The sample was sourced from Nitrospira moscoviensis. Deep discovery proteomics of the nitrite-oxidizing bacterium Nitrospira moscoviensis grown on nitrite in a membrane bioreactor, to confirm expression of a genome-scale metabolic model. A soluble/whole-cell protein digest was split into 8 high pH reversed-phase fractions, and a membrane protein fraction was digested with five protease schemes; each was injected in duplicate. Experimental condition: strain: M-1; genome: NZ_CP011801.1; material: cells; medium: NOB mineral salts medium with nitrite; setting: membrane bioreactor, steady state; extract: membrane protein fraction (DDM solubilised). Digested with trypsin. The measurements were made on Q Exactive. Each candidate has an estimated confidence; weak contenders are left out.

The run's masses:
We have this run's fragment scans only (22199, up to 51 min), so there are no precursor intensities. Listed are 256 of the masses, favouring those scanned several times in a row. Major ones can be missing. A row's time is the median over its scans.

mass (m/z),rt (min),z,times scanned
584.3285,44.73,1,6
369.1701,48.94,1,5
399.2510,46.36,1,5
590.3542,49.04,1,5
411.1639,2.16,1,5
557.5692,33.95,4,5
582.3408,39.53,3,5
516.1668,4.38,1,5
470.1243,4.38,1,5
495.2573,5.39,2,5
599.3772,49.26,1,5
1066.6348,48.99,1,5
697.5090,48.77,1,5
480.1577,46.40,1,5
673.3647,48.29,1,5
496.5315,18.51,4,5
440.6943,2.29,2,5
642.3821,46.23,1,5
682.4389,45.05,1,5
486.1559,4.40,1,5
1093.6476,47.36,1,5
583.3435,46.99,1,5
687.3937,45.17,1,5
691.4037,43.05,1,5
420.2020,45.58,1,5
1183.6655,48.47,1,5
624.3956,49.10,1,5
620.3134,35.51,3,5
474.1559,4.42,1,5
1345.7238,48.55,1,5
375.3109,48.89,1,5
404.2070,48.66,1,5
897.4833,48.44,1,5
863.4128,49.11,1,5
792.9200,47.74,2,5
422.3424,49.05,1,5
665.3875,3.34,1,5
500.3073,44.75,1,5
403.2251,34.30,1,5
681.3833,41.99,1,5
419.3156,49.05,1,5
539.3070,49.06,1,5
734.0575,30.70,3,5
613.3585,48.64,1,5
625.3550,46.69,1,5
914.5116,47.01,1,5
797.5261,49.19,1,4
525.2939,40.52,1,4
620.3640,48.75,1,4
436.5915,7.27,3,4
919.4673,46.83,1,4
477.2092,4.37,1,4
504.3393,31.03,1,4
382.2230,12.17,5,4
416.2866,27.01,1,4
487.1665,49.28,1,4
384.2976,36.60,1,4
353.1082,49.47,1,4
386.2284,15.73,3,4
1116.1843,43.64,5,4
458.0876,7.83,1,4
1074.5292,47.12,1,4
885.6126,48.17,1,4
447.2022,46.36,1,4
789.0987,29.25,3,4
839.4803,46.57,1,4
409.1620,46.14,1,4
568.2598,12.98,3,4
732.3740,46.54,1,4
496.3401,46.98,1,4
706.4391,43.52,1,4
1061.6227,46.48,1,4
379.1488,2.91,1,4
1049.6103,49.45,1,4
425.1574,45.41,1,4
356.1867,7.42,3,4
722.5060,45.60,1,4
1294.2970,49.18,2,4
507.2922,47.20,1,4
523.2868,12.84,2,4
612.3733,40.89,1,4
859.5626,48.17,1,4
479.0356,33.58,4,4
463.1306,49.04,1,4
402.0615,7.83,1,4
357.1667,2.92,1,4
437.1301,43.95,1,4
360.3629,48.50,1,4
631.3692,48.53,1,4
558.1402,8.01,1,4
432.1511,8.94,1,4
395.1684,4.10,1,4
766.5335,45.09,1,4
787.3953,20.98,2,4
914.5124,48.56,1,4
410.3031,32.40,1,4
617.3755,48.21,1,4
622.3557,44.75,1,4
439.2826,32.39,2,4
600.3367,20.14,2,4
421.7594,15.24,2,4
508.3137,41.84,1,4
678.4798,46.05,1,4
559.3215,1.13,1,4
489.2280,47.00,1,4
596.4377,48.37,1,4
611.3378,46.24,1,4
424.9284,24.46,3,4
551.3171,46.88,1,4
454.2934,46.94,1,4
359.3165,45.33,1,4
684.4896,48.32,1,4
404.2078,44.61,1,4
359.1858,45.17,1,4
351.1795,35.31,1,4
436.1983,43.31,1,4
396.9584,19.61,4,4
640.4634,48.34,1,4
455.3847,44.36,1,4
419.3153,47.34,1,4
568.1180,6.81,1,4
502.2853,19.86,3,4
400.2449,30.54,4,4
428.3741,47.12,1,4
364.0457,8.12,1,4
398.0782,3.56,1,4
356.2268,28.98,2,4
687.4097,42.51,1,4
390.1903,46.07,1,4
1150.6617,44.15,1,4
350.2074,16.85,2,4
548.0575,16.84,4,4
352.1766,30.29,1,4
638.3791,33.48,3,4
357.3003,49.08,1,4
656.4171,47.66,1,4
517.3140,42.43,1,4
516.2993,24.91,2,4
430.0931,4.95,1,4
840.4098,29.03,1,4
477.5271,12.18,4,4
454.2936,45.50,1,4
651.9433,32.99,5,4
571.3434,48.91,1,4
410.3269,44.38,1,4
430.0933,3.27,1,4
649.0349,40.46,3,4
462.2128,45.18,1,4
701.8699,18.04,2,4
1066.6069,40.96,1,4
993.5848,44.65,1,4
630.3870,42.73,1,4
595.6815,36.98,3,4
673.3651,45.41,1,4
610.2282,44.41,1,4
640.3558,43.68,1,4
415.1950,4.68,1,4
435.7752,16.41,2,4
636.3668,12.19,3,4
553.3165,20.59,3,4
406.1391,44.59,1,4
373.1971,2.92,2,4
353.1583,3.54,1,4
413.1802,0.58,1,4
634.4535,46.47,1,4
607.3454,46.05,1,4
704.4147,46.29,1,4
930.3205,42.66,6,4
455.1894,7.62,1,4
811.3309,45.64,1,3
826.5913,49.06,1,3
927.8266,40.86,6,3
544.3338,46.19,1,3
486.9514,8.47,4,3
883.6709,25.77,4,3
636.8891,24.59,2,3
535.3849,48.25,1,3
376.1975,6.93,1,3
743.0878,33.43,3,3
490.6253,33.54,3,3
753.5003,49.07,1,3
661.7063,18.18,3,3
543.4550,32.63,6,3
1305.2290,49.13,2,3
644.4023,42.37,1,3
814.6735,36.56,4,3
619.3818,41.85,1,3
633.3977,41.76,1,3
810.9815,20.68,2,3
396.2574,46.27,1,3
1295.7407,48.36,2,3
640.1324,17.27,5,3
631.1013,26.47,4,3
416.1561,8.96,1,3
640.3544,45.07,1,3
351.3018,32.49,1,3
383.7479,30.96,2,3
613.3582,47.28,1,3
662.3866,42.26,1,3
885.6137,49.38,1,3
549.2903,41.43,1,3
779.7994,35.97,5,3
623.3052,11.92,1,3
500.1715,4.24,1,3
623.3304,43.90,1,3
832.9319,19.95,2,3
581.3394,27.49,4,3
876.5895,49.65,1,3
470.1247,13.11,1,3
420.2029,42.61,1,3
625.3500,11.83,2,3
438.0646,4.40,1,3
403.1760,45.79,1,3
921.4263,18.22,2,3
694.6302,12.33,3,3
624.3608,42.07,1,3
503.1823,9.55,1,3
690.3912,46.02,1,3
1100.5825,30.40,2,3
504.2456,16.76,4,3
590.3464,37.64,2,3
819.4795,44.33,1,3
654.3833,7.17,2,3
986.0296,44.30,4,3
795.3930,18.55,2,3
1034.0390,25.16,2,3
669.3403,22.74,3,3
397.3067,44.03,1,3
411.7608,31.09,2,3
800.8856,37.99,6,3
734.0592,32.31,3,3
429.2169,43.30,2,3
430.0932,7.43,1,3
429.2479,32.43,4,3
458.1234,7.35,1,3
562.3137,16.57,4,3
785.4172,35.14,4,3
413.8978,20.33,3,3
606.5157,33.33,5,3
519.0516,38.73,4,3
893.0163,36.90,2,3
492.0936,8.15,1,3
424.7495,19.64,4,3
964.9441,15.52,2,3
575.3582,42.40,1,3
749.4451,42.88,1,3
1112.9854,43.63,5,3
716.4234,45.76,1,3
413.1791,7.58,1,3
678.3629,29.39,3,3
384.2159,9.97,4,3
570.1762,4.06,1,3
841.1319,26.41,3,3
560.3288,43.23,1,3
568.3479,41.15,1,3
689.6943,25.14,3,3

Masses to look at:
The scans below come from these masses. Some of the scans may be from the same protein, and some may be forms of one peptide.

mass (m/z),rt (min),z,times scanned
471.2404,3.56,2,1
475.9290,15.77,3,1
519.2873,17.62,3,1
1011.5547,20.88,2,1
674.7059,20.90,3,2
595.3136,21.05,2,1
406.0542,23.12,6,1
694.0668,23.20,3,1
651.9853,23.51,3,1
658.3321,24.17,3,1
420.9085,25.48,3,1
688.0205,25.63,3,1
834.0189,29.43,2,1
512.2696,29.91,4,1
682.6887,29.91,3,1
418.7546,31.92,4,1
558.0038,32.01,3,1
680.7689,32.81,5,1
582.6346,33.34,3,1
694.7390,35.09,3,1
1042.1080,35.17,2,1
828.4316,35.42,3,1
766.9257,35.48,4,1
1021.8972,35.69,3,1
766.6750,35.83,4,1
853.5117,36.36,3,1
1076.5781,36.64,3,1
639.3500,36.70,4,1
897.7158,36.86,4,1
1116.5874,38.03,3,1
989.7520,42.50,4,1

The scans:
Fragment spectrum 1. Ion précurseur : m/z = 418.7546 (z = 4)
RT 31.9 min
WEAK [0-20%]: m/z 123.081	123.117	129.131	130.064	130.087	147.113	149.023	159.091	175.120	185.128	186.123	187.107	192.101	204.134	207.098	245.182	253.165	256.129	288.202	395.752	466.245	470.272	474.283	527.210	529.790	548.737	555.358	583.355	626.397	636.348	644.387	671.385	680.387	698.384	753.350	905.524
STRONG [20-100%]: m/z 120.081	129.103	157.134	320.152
Proposed peptide: ALLREALDGFRLLGK [high, 99%]
What each peak is:
120.081,immonium F
129.103,y1-18
130.087,y1-17
147.113,y1
157.134,a2
185.128,b2
186.123,y2-18
187.107,y2-17
204.134,y2
395.752,y7(2+)
470.272,b9(2+)
474.283,internal GFRL
583.355,b5
905.524,y8

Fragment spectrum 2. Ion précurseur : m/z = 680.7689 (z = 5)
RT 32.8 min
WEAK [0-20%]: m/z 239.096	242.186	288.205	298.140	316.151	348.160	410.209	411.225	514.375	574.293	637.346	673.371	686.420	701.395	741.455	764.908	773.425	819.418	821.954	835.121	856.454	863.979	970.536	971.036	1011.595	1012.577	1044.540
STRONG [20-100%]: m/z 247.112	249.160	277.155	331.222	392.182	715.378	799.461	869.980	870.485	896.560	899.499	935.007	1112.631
Proposed peptide: YLDLSIKPPSAQM(ox)AAAEPVKIVIEPFEDRR [fairly high, 90%]
What each peak is:
242.186,internal IK
249.160,a2
277.155,b2
298.140,internal AEP
316.151,internal DLS
331.222,y2
392.182,b3
410.209,y6(2+)
574.293,b5-18
637.346,y10(2+)
701.395,y11(2+)
799.461,y13(2+)
819.418,y6
856.454,y23(3+)
863.979,y14(2+)
899.499,y15(2+)
935.007,y16(2+)
970.536,y17(2+)
971.036,y17(2+) isotope
Probable co-eluting peptide: M(ox)VTDPIGDLLIR (2+, m/z 679.87): b2 247.112, y2 288.205, b3 348.160, y4 514.375, y6 686.420, y8 896.560, y10 1112.631

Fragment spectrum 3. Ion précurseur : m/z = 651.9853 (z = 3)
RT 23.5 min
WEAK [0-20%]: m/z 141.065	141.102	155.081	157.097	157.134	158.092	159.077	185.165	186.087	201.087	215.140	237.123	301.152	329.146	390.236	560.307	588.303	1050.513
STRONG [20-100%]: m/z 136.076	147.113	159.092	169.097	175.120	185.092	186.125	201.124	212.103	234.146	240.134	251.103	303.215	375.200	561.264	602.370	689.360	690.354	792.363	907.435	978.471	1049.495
Proposed peptide: DYGKAEQLAASMKADAER [fairly high, 90%]
What each peak is:
136.076,immonium Y
141.065,internal AS-18
158.092,y1-17
159.077,internal AS
175.120,y1
186.125,internal GK
201.087,internal AE
251.103,a2
329.146,internal AEQ
375.200,y3
561.264,y5
689.360,y6
792.363,b7
907.435,y8
978.471,y9

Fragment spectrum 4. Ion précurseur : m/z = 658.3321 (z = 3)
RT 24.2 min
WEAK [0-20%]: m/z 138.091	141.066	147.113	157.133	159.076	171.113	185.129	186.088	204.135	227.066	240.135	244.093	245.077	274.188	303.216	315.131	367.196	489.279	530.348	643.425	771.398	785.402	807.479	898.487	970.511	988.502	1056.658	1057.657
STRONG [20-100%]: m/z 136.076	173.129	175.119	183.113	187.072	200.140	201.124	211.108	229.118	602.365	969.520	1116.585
Proposed peptide: EVGEQDAKFALFRDYGK [high, 99%]
What each peak is:
136.076,immonium Y
147.113,y1
201.124,a2
204.135,y2
211.108,b2-18
229.118,b2
315.131,internal GEQ
367.196,y3
771.398,y13-17(2+)
785.402,y6
898.487,y7
969.520,y8
1116.585,y9

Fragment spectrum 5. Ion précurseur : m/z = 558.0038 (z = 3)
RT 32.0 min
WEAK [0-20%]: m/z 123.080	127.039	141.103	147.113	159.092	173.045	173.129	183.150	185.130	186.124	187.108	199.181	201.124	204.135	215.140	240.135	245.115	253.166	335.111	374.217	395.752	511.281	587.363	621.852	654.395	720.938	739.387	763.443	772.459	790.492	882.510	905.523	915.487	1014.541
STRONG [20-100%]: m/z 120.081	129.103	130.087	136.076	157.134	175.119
Same neutral mass as scan 1, at another charge and at about the same time. Recurring here: scan 1's b2, y1, y2, y7(2+) and y8.
Proposed peptide: ALLREALDGFRLLGK [high, 99%]
What each peak is:
120.081,immonium F
129.103,y1-18
130.087,y1-17
147.113,y1
157.134,a2
185.130,b2
186.124,y2-18
187.108,y2-17
204.135,y2
395.752,y7(2+)
621.852,b11(2+)
654.395,b6
763.443,b14(2+)
790.492,y7
882.510,b8
905.523,y8

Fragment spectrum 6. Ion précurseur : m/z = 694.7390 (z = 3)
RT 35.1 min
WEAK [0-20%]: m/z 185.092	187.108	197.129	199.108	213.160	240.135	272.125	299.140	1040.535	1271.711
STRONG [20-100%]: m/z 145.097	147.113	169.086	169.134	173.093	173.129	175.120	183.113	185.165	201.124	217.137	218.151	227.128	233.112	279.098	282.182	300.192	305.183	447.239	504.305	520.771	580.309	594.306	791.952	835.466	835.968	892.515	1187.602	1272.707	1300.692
Proposed peptide: VTVISPTLNEALRQLAASAK [fairly high, 90%]
What each peak is:
147.113,y1
173.129,a2
183.113,b2-18
201.124,b2
218.151,y2
282.182,b3-18
300.192,b3
305.183,y3
791.952,y15(2+)
835.466,y16(2+)
835.968,y16(2+) isotope
1271.711,y12

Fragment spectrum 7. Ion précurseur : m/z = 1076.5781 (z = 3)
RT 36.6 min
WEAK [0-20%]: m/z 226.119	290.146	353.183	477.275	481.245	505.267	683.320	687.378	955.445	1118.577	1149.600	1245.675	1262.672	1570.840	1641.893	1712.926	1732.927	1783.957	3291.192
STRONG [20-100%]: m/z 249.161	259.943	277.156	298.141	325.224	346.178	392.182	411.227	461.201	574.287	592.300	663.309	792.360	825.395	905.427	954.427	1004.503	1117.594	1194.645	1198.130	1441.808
Proposed peptide: YLDLSIKPPSAQMAAAEPVKIVIEPFEDR [high, 99%]
What each peak is:
249.161,a2
277.156,b2
290.146,y2
298.141,internal AEP
325.224,internal PVK
353.183,internal PPSA
392.182,b3
477.275,a4
505.267,b4
574.287,b5-18
592.300,b5
663.309,y5
687.378,b6-18
792.360,y6
905.427,y7
1004.503,y8
1117.594,y9
1149.600,y21(2+)
1198.130,y22(2+)
1245.675,y10
1441.808,y12
1570.840,y13
1641.893,y14
1712.926,y15
1783.957,y16

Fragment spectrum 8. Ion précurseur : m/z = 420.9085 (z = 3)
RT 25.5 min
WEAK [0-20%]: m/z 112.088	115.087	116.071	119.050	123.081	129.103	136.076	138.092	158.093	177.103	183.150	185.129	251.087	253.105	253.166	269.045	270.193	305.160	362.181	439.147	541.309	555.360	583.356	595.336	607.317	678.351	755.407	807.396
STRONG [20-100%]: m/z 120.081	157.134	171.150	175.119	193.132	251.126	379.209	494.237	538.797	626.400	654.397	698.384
Compared with scan 1, the neutral mass is about 411.29 Da lighter. Recurring here: that scan's b2 and b5. Shifted by that mass: scan 1's y8 to 494.237 (y4 here).
Proposed peptide: ALLREALDGFR [high, 99%]
What each peak is:
112.088,immonium R-17
120.081,immonium F
157.134,a2
158.093,y1-17
175.119,y1
185.129,b2
270.193,internal LR
305.160,y2-17
362.181,y3-17
379.209,y3
494.237,y4
538.797,y9(2+)
555.360,a5
583.356,b5
595.336,y10(2+)
607.317,y5
626.400,a6
654.397,b6
678.351,y6
807.396,y7

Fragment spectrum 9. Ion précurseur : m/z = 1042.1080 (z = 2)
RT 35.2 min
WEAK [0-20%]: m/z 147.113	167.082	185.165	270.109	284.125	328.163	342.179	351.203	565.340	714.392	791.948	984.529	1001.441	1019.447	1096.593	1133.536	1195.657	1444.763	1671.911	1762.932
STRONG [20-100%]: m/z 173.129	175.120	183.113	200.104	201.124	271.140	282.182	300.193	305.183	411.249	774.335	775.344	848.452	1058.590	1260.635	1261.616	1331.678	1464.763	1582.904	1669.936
Proposed peptide: VTVISPTLNEALRQLAASAK picked at isotope +1 [fairly high, 90%]
What each peak is:
147.113,y1
173.129,a2
183.113,b2-18
201.124,b2
282.182,b3-18
300.193,b3
305.183,y3
791.948,y15(2+)
1582.904,y15
1669.936,y16

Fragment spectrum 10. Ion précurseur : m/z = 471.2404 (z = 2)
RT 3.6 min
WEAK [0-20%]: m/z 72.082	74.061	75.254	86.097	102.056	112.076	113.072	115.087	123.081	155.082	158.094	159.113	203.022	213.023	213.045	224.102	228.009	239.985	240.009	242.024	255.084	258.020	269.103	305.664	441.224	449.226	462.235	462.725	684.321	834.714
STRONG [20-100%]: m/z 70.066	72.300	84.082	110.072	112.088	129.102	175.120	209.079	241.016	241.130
Proposed peptide: TRGWHER [fairly high, 85%]; alternatively another sequence or form [very low, 15%]
What each peak is:
74.061,a1
102.056,immonium E
110.072,immonium H
112.088,immonium R-17
158.094,y1-17
175.120,y1
241.130,b2-17
441.224,y3
462.235,precursor-18(2+)
462.725,precursor-17(2+)
684.321,y5

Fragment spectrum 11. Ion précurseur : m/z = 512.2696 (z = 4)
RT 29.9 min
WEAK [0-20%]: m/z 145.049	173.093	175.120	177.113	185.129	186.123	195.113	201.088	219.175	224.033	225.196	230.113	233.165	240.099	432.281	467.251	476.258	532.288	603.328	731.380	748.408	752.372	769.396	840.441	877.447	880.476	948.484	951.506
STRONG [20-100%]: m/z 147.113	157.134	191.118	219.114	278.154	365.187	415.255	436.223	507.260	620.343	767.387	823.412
Proposed peptide: FALFRDYGKAEQLAASMK [high, 99%]
What each peak is:
147.113,y1
157.134,internal AL-28
173.093,internal AE-28
185.129,internal AL
186.123,internal GK
191.118,a2
201.088,internal AE
219.114,b2
230.113,internal AAS
278.154,y2
365.187,y3
436.223,y4
507.260,y5
532.288,internal LFRD
620.343,y6
731.380,y7-17
748.408,y7
877.447,y8
948.484,y9

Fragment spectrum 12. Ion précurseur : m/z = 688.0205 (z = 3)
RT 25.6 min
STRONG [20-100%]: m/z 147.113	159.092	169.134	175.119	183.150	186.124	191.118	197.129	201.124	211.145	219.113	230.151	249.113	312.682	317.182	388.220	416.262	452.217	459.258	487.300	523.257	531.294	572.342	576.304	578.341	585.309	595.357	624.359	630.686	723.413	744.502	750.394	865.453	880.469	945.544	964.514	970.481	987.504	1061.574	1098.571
Against scan 11, the neutral mass is about 15.99 Da heavier. Shared peaks include scan 11's b2 and y1. Shifted by that mass: scan 11's y4 to 452.217, y5 to 523.257.
Proposed peptide: FALFRDYGKAEQLAASM(ox)K [fairly high, 90%]
What each peak is:
147.113,y1
191.118,a2
219.113,b2
230.151,y2-64
317.182,y3-64
388.220,y4-64
452.217,y4
459.258,y5-64
523.257,y5
572.342,y6-64
576.304,b10-18(2+)
585.309,b10(2+)
750.394,b6
970.481,b8
1098.571,b9

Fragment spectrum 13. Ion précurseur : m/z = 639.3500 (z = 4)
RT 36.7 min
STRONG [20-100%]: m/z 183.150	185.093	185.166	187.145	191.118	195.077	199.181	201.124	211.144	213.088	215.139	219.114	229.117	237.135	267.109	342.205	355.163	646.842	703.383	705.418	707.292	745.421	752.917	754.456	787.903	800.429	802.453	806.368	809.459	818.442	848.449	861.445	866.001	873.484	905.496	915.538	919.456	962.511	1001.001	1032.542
Proposed peptide: ETDLEHVILVLNTIRGDRDFAK [fairly high, 90%]
What each peak is:
201.124,y2-17
213.088,b2-18
646.842,y11(2+)
703.383,y12(2+)
752.917,y13(2+)
806.368,b7-18
809.459,y14(2+)
866.001,y15(2+)
915.538,y16(2+)
919.456,b8-18
1032.542,b9-18

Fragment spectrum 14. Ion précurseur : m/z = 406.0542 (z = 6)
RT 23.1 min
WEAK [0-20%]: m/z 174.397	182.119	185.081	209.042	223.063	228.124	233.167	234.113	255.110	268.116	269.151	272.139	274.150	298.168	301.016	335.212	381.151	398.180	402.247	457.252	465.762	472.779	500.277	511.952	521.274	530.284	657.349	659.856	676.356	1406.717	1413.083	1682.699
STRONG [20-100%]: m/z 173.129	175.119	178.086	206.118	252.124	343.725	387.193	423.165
Proposed peptide: unassigned

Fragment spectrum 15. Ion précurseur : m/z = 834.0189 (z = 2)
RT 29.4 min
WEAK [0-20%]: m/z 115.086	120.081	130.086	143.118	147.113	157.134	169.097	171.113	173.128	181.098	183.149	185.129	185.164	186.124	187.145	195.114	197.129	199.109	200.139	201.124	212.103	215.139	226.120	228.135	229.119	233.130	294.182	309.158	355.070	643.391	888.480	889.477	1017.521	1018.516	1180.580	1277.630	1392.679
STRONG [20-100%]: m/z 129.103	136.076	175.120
Proposed peptide: no reliable match

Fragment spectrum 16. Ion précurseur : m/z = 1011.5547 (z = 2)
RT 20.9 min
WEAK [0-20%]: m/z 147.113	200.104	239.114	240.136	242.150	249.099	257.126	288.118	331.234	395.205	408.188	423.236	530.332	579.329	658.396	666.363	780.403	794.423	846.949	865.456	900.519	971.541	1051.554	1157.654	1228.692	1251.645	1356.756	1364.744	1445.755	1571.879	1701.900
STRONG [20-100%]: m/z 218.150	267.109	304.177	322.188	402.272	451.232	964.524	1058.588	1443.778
Proposed peptide: AIHEKSQAVSAEIQQALAK [high, 99%]
What each peak is:
147.113,y1
200.104,internal QA
218.150,y2
239.114,internal HE-28
242.150,internal IQ
249.099,internal HE-18
257.126,internal QQ
267.109,internal HE
288.118,internal SAE
304.177,b3-18
322.188,b3
331.234,y3
395.205,internal HEK
402.272,y4
423.236,a4
451.232,b4
530.332,y5
579.329,b5
658.396,y6
666.363,b6
794.423,b7
865.456,b8
900.519,y8
964.524,b9
971.541,y9
1051.554,b10
1058.588,y10
1157.654,y11
1228.692,y12
1251.645,b12
1356.756,y13
1443.778,y14
1571.879,y15

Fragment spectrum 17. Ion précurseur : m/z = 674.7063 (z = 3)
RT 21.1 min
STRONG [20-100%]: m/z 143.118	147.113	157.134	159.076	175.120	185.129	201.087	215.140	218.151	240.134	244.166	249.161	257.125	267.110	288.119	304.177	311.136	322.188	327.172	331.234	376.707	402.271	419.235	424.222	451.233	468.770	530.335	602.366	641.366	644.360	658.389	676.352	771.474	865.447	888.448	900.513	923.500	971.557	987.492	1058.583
Same neutral mass as scan 16, in a different charge state and at about the same time. Recurring here: scan 16's y2, y3, y4, y5, y6, y8, y9 and y10.
Proposed peptide: AIHEKSQAVSAEIQQALAK [high, 99%]
What each peak is:
147.113,y1
157.134,a2
159.076,internal SA
185.129,b2
201.087,internal AE
218.151,y2
257.125,internal QQ
267.110,internal HE
288.119,internal SAE
304.177,b3-18
322.188,b3
331.234,y3
402.271,y4
424.222,b8-18(2+)
451.233,b4
530.335,y5
641.366,y6-17
658.389,y6
771.474,y7
865.447,b8
900.513,y8
971.557,y9
1058.583,y10

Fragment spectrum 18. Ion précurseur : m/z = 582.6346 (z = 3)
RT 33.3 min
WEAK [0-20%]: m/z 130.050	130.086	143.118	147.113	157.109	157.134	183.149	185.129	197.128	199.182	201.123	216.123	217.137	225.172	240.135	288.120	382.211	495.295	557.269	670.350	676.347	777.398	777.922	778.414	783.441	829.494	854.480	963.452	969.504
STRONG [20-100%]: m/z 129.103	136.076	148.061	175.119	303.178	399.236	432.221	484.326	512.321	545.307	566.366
Proposed peptide: DGIDRLIADTMIEQR [high, 99%]
What each peak is:
157.109,y1-18
175.119,y1
288.120,internal ADT
303.178,y2
432.221,y3
545.307,y4
557.269,b5
670.350,b6
676.347,y5
777.398,y6
778.414,y13-18(2+)
783.441,b7
854.480,b8
963.452,y8
969.504,b9

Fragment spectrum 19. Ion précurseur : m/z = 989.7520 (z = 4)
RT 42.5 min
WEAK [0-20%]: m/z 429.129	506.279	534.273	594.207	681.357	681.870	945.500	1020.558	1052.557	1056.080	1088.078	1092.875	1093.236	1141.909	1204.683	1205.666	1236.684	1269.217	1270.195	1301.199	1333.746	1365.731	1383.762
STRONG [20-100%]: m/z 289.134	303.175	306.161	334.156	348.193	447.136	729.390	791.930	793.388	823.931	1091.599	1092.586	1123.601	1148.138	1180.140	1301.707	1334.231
Proposed peptide: TVFWFSEDDVEELLAATLKDGIDRLIADTM(ox)IEQR [fairly high, 90%]
What each peak is:
303.175,y2
348.193,b3
447.136,internal SEDD
506.279,a4
534.273,b4
681.357,y11(2+)
729.390,y6-64
791.930,y14-64(2+)
793.388,y6
823.931,y14(2+)
945.500,y16(2+)
1020.558,y18-64(2+)
1052.557,y18(2+)
1056.080,y19-64(2+)
1088.078,y19(2+)
1091.599,y20-64(2+)
1123.601,y20(2+)
1148.138,y21-64(2+)
1180.140,y21(2+)
1204.683,y22-64(2+)
1236.684,y22(2+)
1301.199,y23(2+)
1301.707,y23(2+) isotope
1365.731,y24(2+)

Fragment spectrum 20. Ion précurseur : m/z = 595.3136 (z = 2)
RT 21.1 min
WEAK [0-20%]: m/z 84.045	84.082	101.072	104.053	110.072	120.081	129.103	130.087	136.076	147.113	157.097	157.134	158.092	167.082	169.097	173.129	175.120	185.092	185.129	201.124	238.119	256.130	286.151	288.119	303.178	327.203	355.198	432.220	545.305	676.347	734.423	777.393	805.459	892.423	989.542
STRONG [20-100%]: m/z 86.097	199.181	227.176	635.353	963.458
Compared with scan 18, this peptide measures about 556.27 Da lighter. The peaks in common include that scan's y1, y2, y3, y4, y5, y6 and y8. Moved by the same mass: scan 18's b7 to 227.176 (b2 here).
Proposed peptide: LIADTMIEQR [fairly high, 90%]
What each peak is:
84.045,immonium E-18
86.097,immonium L/I
101.072,immonium Q
104.053,immonium M
157.134,internal IA-28
158.092,y1-17
175.120,y1
185.129,internal IA
199.181,a2
227.176,b2
286.151,y2-17
288.119,internal ADT
303.178,y2
432.220,y3
545.305,y4
676.347,y5
777.393,y6
892.423,y7
963.458,y8
Probable co-eluting peptide: SLPSAVPVTYR (2+, m/z 595.33): b2 201.124, y5 635.353, y6 734.423, y7 805.459, y9 989.542

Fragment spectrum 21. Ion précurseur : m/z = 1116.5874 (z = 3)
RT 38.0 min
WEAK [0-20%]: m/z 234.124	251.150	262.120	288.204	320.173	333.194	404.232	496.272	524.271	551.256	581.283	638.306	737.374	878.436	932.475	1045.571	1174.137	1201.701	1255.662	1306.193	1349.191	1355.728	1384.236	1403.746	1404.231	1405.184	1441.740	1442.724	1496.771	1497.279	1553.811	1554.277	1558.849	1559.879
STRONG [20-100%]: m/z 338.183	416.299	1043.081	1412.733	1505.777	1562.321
Proposed peptide: SHLWGGVTYFDIAGERPGEFIAQTLADRLK [fairly high, 90%]
What each peak is:
251.150,internal HL
320.173,b3-18
338.183,b3
416.299,y3
496.272,a4
524.271,b4
581.283,b5
638.306,b6
737.374,b7
1043.081,y19(2+)
1174.137,y21(2+)
1255.662,y22(2+)
1306.193,y23(2+)
1355.728,y24(2+)
1384.236,y25(2+)
1403.746,y26-18(2+)
1404.231,y26-17(2+)
1412.733,y26(2+)
1496.771,y27-18(2+)
1497.279,y27-17(2+)
1505.777,y27(2+)
1553.811,y28-17(2+)
1558.849,y14
1562.321,y28(2+)

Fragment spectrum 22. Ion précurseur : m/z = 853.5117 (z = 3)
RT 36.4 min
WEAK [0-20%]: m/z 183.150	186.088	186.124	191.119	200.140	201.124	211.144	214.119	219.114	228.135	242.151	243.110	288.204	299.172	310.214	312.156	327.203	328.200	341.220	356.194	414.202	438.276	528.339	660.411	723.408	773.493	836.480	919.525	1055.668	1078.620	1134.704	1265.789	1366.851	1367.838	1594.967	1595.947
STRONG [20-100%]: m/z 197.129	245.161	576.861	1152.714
Proposed peptide: LGGQPVLQGIDLTIPPGKLTTIIGR picked at isotope +1 [fairly high, 90%]
What each peak is:
183.150,internal IP-28
186.088,internal GQ
186.124,internal GK
197.129,internal PV
200.140,a3
211.144,internal IP
228.135,b3
242.151,internal LQ
243.110,internal GGQ
299.172,internal LQG
310.214,internal PVL
328.200,y3-17
341.220,internal VLQ
356.194,b4
414.202,internal QGID
438.276,internal QPVL
528.339,y10(2+)
576.861,y11(2+)
660.411,y6
773.493,y7
1055.668,y10
1134.704,y11-18
1152.714,y11
1265.789,y12
1366.851,y13
1594.967,y15

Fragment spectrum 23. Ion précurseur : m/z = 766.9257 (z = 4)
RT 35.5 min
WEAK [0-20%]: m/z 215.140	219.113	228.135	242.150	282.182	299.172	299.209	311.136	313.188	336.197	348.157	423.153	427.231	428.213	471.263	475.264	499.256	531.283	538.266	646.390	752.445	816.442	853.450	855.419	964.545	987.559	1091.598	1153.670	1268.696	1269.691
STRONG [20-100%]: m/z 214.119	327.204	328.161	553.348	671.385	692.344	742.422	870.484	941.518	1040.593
Proposed peptide: AAALQAQQVAQEAVKSTVDLVAQAPVGKDR picked at isotope +2 [fairly high, 85%]; alternatively another sequence or form [very low, 15%]
What each peak is:
214.119,b3
228.135,internal QV
242.150,internal LQ
299.172,internal QVA
299.209,a4
313.188,internal ALQ
327.204,b4
328.161,internal QAQ
336.197,y6(2+)
427.231,y8-17(2+)
428.213,internal VAQE
471.263,y9(2+)
475.264,y4
671.385,y6
742.422,y7
853.450,y8-17
870.484,y8
941.518,y9
1040.593,y10
1091.598,y21(2+)
1153.670,y11
1268.696,y12
1269.691,y12 isotope

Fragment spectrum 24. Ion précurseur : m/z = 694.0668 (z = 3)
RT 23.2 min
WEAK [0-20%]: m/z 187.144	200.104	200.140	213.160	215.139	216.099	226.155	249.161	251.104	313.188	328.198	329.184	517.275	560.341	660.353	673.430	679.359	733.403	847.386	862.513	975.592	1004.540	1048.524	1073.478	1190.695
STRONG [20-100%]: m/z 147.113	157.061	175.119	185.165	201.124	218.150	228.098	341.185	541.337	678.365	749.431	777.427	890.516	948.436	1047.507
Proposed peptide: SRVFSTVINTSSKLTIQAK [high, 99%]
What each peak is:
147.113,y1
200.140,y2-18
201.124,y2-17
218.150,y2
313.188,internal IQA
328.198,y3-18
329.184,y3-17
560.341,y5
660.353,b6-18
673.430,y6
678.365,b6
749.431,a7
777.427,b7
862.513,a8
890.516,b8
975.592,y9
1004.540,b9
1190.695,y11

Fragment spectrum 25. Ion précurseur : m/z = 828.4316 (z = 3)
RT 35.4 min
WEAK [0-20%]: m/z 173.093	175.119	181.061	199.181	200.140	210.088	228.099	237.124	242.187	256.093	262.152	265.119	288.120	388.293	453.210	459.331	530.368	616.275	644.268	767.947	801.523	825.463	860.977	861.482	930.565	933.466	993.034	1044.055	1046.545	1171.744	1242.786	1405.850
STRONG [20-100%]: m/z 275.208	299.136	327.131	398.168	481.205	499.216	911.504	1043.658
Proposed peptide: (pyro)-QSGAATYTADEYAKLEGTLAALKK [high, 99%]
What each peak is:
173.093,internal AT
181.061,b2-18
200.140,internal AK
228.099,a3
237.124,internal TY-28
242.187,internal KL
256.093,b3
265.119,internal TY
275.208,y2
288.120,internal TAD
299.136,a4
327.131,b4
388.293,y3
398.168,b5
459.331,y4
481.205,b6-18
499.216,b6
530.368,y5
644.268,b7-18
767.947,y14(2+)
801.523,y8
825.463,y15(2+)
860.977,y16(2+)
861.482,y16(2+) isotope
911.504,y17(2+)
930.565,y9
993.034,y18(2+)
1043.658,y10
1171.744,y11
1242.786,y12
1405.850,y13

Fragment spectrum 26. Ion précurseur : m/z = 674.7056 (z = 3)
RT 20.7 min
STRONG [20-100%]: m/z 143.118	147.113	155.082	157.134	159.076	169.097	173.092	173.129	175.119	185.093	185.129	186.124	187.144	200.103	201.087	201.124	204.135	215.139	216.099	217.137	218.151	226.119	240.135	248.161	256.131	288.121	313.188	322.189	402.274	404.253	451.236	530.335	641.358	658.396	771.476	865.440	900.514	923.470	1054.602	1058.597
Same neutral mass as scan 16, at another charge and at about the same time. Shared peaks include scan 16's b8, y1, y2, y4, y5, y6, y8 and y10.
Proposed peptide: AIHEKSQAVSAEIQQALAK [high, 99%]
What each peak is:
147.113,y1
157.134,a2
159.076,internal SA
173.092,internal AE-28
185.129,b2
200.103,internal QA
201.087,internal AE
201.124,y2-17
216.099,internal SQ
218.151,y2
226.119,b4(2+)
288.121,internal SAE
313.188,internal QAL
322.189,b3
402.274,y4
451.236,b4
530.335,y5
641.358,y6-17
658.396,y6
771.476,y7
865.440,b8
900.514,y8
1058.597,y10

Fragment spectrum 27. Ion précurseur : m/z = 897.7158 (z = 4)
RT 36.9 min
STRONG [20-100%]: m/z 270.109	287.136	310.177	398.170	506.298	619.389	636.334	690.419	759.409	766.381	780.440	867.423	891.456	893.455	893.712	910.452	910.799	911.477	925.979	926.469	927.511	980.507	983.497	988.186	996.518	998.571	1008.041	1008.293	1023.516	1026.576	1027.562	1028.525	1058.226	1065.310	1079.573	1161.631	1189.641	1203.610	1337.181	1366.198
Proposed peptide: not identified
Seems to contain ions of: RPLNVEAFVYPPDAGKTNEIPYGSGLIAIPVYK (4+, m/z 897.99): y2 310.177, y4 506.298, y6 690.419, b7 780.440, b8 927.511, b9 1026.576, b10 1189.641

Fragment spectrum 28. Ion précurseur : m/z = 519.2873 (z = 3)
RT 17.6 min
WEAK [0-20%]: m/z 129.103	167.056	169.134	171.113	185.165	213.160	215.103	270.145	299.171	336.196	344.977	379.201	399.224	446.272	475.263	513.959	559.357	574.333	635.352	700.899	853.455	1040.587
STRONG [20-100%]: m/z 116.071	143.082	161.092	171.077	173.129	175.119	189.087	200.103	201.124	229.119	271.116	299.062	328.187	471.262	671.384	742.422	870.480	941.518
Proposed peptide: STVDLVAQAPVGKDR [high, 99%]
What each peak is:
161.092,a2
171.077,b2-18
171.113,internal VA
173.129,internal TV-28
175.119,y1
185.165,internal LV-28
189.087,b2
200.103,internal AQ
201.124,internal TV
213.160,internal LV
215.103,internal VD
229.119,internal DL
270.145,b3-18
299.171,internal VAQ
328.187,internal VDL
336.196,y6(2+)
399.224,internal DLVA
471.262,y9(2+)
475.263,y4
574.333,y5
671.384,y6
742.422,y7
853.455,y8-17
870.480,y8
941.518,y9
1040.587,y10

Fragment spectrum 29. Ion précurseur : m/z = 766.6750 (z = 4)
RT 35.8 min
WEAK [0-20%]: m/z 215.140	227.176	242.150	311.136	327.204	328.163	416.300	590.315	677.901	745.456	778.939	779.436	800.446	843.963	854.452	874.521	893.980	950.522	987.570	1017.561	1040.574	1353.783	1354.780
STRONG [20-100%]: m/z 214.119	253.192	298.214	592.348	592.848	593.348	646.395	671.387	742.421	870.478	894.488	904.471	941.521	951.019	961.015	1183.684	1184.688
Proposed peptide: AAALQAQQVAQEAVKSTVDLVAQAPVGKDR picked at isotope +1 [low, 55%]; alternatively another sequence or form [low, 45%]
What each peak is:
214.119,b3
327.204,b4
328.163,internal QAQ
671.387,y6
742.421,y7
870.478,y8
941.521,y9
950.522,y27(3+)
1040.574,y10

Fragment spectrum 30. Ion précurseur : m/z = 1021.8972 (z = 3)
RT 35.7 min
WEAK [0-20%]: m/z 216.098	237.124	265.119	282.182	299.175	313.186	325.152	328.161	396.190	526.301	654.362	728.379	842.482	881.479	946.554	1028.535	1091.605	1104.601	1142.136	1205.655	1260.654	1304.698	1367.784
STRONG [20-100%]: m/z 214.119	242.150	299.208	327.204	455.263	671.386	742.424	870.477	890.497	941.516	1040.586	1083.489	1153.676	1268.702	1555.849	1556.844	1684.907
Proposed peptide: AAALQAQQVAQEAVKSTVDLVAQAPVGKDR picked at isotope +1 [high, 98%]
What each peak is:
214.119,b3
242.150,internal LQ
299.175,internal QVA
299.208,a4
313.186,internal ALQ
327.204,b4
328.161,internal QAQ
455.263,b5
526.301,b6
654.362,b7
671.386,y6
742.424,y7
842.482,y16(2+)
870.477,y8
881.479,b9
941.516,y9
1040.586,y10
1091.605,y21(2+)
1153.676,y11
1268.702,y12
1304.698,y25(2+)
1367.784,y13
1555.849,y15
1556.844,y15 isotope

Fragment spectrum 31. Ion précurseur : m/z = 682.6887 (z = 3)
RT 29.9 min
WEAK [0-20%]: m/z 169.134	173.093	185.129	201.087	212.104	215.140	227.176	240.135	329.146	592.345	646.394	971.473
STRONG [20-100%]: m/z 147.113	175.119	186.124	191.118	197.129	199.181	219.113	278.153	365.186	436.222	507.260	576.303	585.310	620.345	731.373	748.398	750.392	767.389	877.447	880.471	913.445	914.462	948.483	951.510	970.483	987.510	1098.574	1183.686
Same neutral mass as scan 11, at another charge and at about the same time. Shared peaks include that scan's y2, y3, y4, y5, y6, y7, y8 and y9.
Proposed peptide: FALFRDYGKAEQLAASMK [high, 99%]
What each peak is:
147.113,y1
173.093,internal AE-28
185.129,internal AL
186.124,internal GK
191.118,a2
201.087,internal AE
219.113,b2
278.153,y2
329.146,internal AEQ
365.186,y3
436.222,y4
507.260,y5
576.303,b10-18(2+)
585.310,b10(2+)
620.345,y6
731.373,y7-17
748.398,y7
750.392,b6
877.447,y8
948.483,y9
970.483,b8
1098.574,b9

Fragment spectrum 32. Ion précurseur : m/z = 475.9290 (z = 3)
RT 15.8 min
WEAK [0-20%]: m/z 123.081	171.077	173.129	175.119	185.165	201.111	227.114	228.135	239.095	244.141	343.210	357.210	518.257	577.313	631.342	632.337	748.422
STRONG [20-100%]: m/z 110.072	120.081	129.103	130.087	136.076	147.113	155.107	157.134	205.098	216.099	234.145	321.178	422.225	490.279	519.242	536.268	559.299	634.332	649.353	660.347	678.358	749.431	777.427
Compared with scan 24, the neutral mass is about 654.41 Da lighter. Recurring here: that scan's b6, b7 and y1. Moved by the same mass: scan 24's y9 to 321.178 (y3 here).
Proposed peptide: SRVFSTVINTSSK [high, 99%]
What each peak is:
120.081,immonium F
129.103,y1-18
130.087,y1-17
147.113,y1
216.099,internal NT
227.114,b2-17
228.135,internal IN
234.145,y2
244.141,b2
321.178,y3
343.210,b3
422.225,y4
490.279,b4
518.257,y5-18
519.242,y5-17
536.268,y5
559.299,b5-18
577.313,b5
631.342,y6-18
649.353,y6
660.347,b6-18
678.358,b6
748.422,y7
749.431,a7
777.427,b7

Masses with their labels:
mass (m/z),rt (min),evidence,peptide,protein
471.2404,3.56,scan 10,TRGWHER,Lipoprotein (A0A0K2G7W4)
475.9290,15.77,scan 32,SRVFSTVINTSSK,Lipoprotein (A0A0K2G7W4)
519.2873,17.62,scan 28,STVDLVAQAPVGKDR,DUF4398 domain-containing protein (A0A0K2G6Y9)
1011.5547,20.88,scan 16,AIHEKSQAVSAEIQQALAK,DUF4398 domain-containing protein (A0A0K2G6Y9)
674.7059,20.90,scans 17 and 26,AIHEKSQAVSAEIQQALAK,DUF4398 domain-containing protein (A0A0K2G6Y9)
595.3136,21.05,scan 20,LIADTMIEQR,Lipoprotein (A0A0K2G7W4)
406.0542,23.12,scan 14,unknown,-
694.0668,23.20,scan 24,SRVFSTVINTSSKLTIQAK,Lipoprotein (A0A0K2G7W4)
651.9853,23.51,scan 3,DYGKAEQLAASMKADAER,DUF4398 domain-containing protein (A0A0K2G6Y9)
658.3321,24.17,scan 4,EVGEQDAKFALFRDYGK,DUF4398 domain-containing protein (A0A0K2G6Y9)
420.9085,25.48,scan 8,ALLREALDGFR,precorrin-2 dehydrogenase (A0A0K2GB39)
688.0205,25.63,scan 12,FALFRDYGKAEQLAASM(ox)K,DUF4398 domain-containing protein (A0A0K2G6Y9)
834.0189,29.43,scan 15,unknown,-
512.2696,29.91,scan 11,FALFRDYGKAEQLAASMK,DUF4398 domain-containing protein (A0A0K2G6Y9)
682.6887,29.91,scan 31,FALFRDYGKAEQLAASMK,DUF4398 domain-containing protein (A0A0K2G6Y9)
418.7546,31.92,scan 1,ALLREALDGFRLLGK,precorrin-2 dehydrogenase (A0A0K2GB39)
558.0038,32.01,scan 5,ALLREALDGFRLLGK,precorrin-2 dehydrogenase (A0A0K2GB39)
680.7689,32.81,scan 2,YLDLSIKPPSAQM(ox)AAAEPVKIVIEPFEDRR,Lipoprotein (A0A0K2G7W4)
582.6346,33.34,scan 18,DGIDRLIADTMIEQR,Lipoprotein (A0A0K2G7W4)
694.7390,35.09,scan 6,VTVISPTLNEALRQLAASAK,precorrin-2 dehydrogenase (A0A0K2GB39)
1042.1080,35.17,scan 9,VTVISPTLNEALRQLAASAK picked at isotope +1,precorrin-2 dehydrogenase (A0A0K2GB39)
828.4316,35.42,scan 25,(pyro)-QSGAATYTADEYAKLEGTLAALKK,DUF4398 domain-containing protein (A0A0K2G6Y9)
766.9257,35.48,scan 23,AAALQAQQVAQEAVKSTVDLVAQAPVGKDR picked at isotope +2,DUF4398 domain-containing protein (A0A0K2G6Y9)
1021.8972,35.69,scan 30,AAALQAQQVAQEAVKSTVDLVAQAPVGKDR picked at isotope +1,DUF4398 domain-containing protein (A0A0K2G6Y9)
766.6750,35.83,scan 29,AAALQAQQVAQEAVKSTVDLVAQAPVGKDR picked at isotope +1 (uncertain),"DUF4398 domain-containing protein (A0A0K2G6Y9), if the peptide is right"
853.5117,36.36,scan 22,LGGQPVLQGIDLTIPPGKLTTIIGR picked at isotope +1,yrbF
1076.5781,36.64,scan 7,YLDLSIKPPSAQMAAAEPVKIVIEPFEDR,Lipoprotein (A0A0K2G7W4)
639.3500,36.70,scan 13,ETDLEHVILVLNTIRGDRDFAK,precorrin-2 dehydrogenase (A0A0K2GB39)
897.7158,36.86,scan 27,unknown,-
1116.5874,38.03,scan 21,SHLWGGVTYFDIAGERPGEFIAQTLADRLK,Lipoprotein (A0A0K2G7W4)
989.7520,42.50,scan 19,TVFWFSEDDVEELLAATLKDGIDRLIADTM(ox)IEQR,Lipoprotein (A0A0K2G7W4)

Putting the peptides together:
- Scans 1, 5, 6, 8, 9 and 13: 4 peptides of precorrin-2 dehydrogenase (NITMOv2_1745, A0A0K2GB39). These scans cover residues 41-60, 70-91 and 181-195 of its 217 residues.
- Scans 2, 7, 10, 18, 19, 20, 21, 24 and 32: 9 peptides of Lipoprotein (NITMOv2_0584, A0A0K2G7W4). These scans cover residues 29-58, 68-104, 136-154 and 173-206 of its 212 residues.
- Scans 3, 4, 11, 12, 16, 17, 23, 25, 26, 28, 30 and 31: 7 peptides of DUF4398 domain-containing protein (NITMOv2_0279, A0A0K2G6Y9). These scans cover residues 41-95, 109-138 and 176-194 of its 206 residues. Scan 29 may belong here too.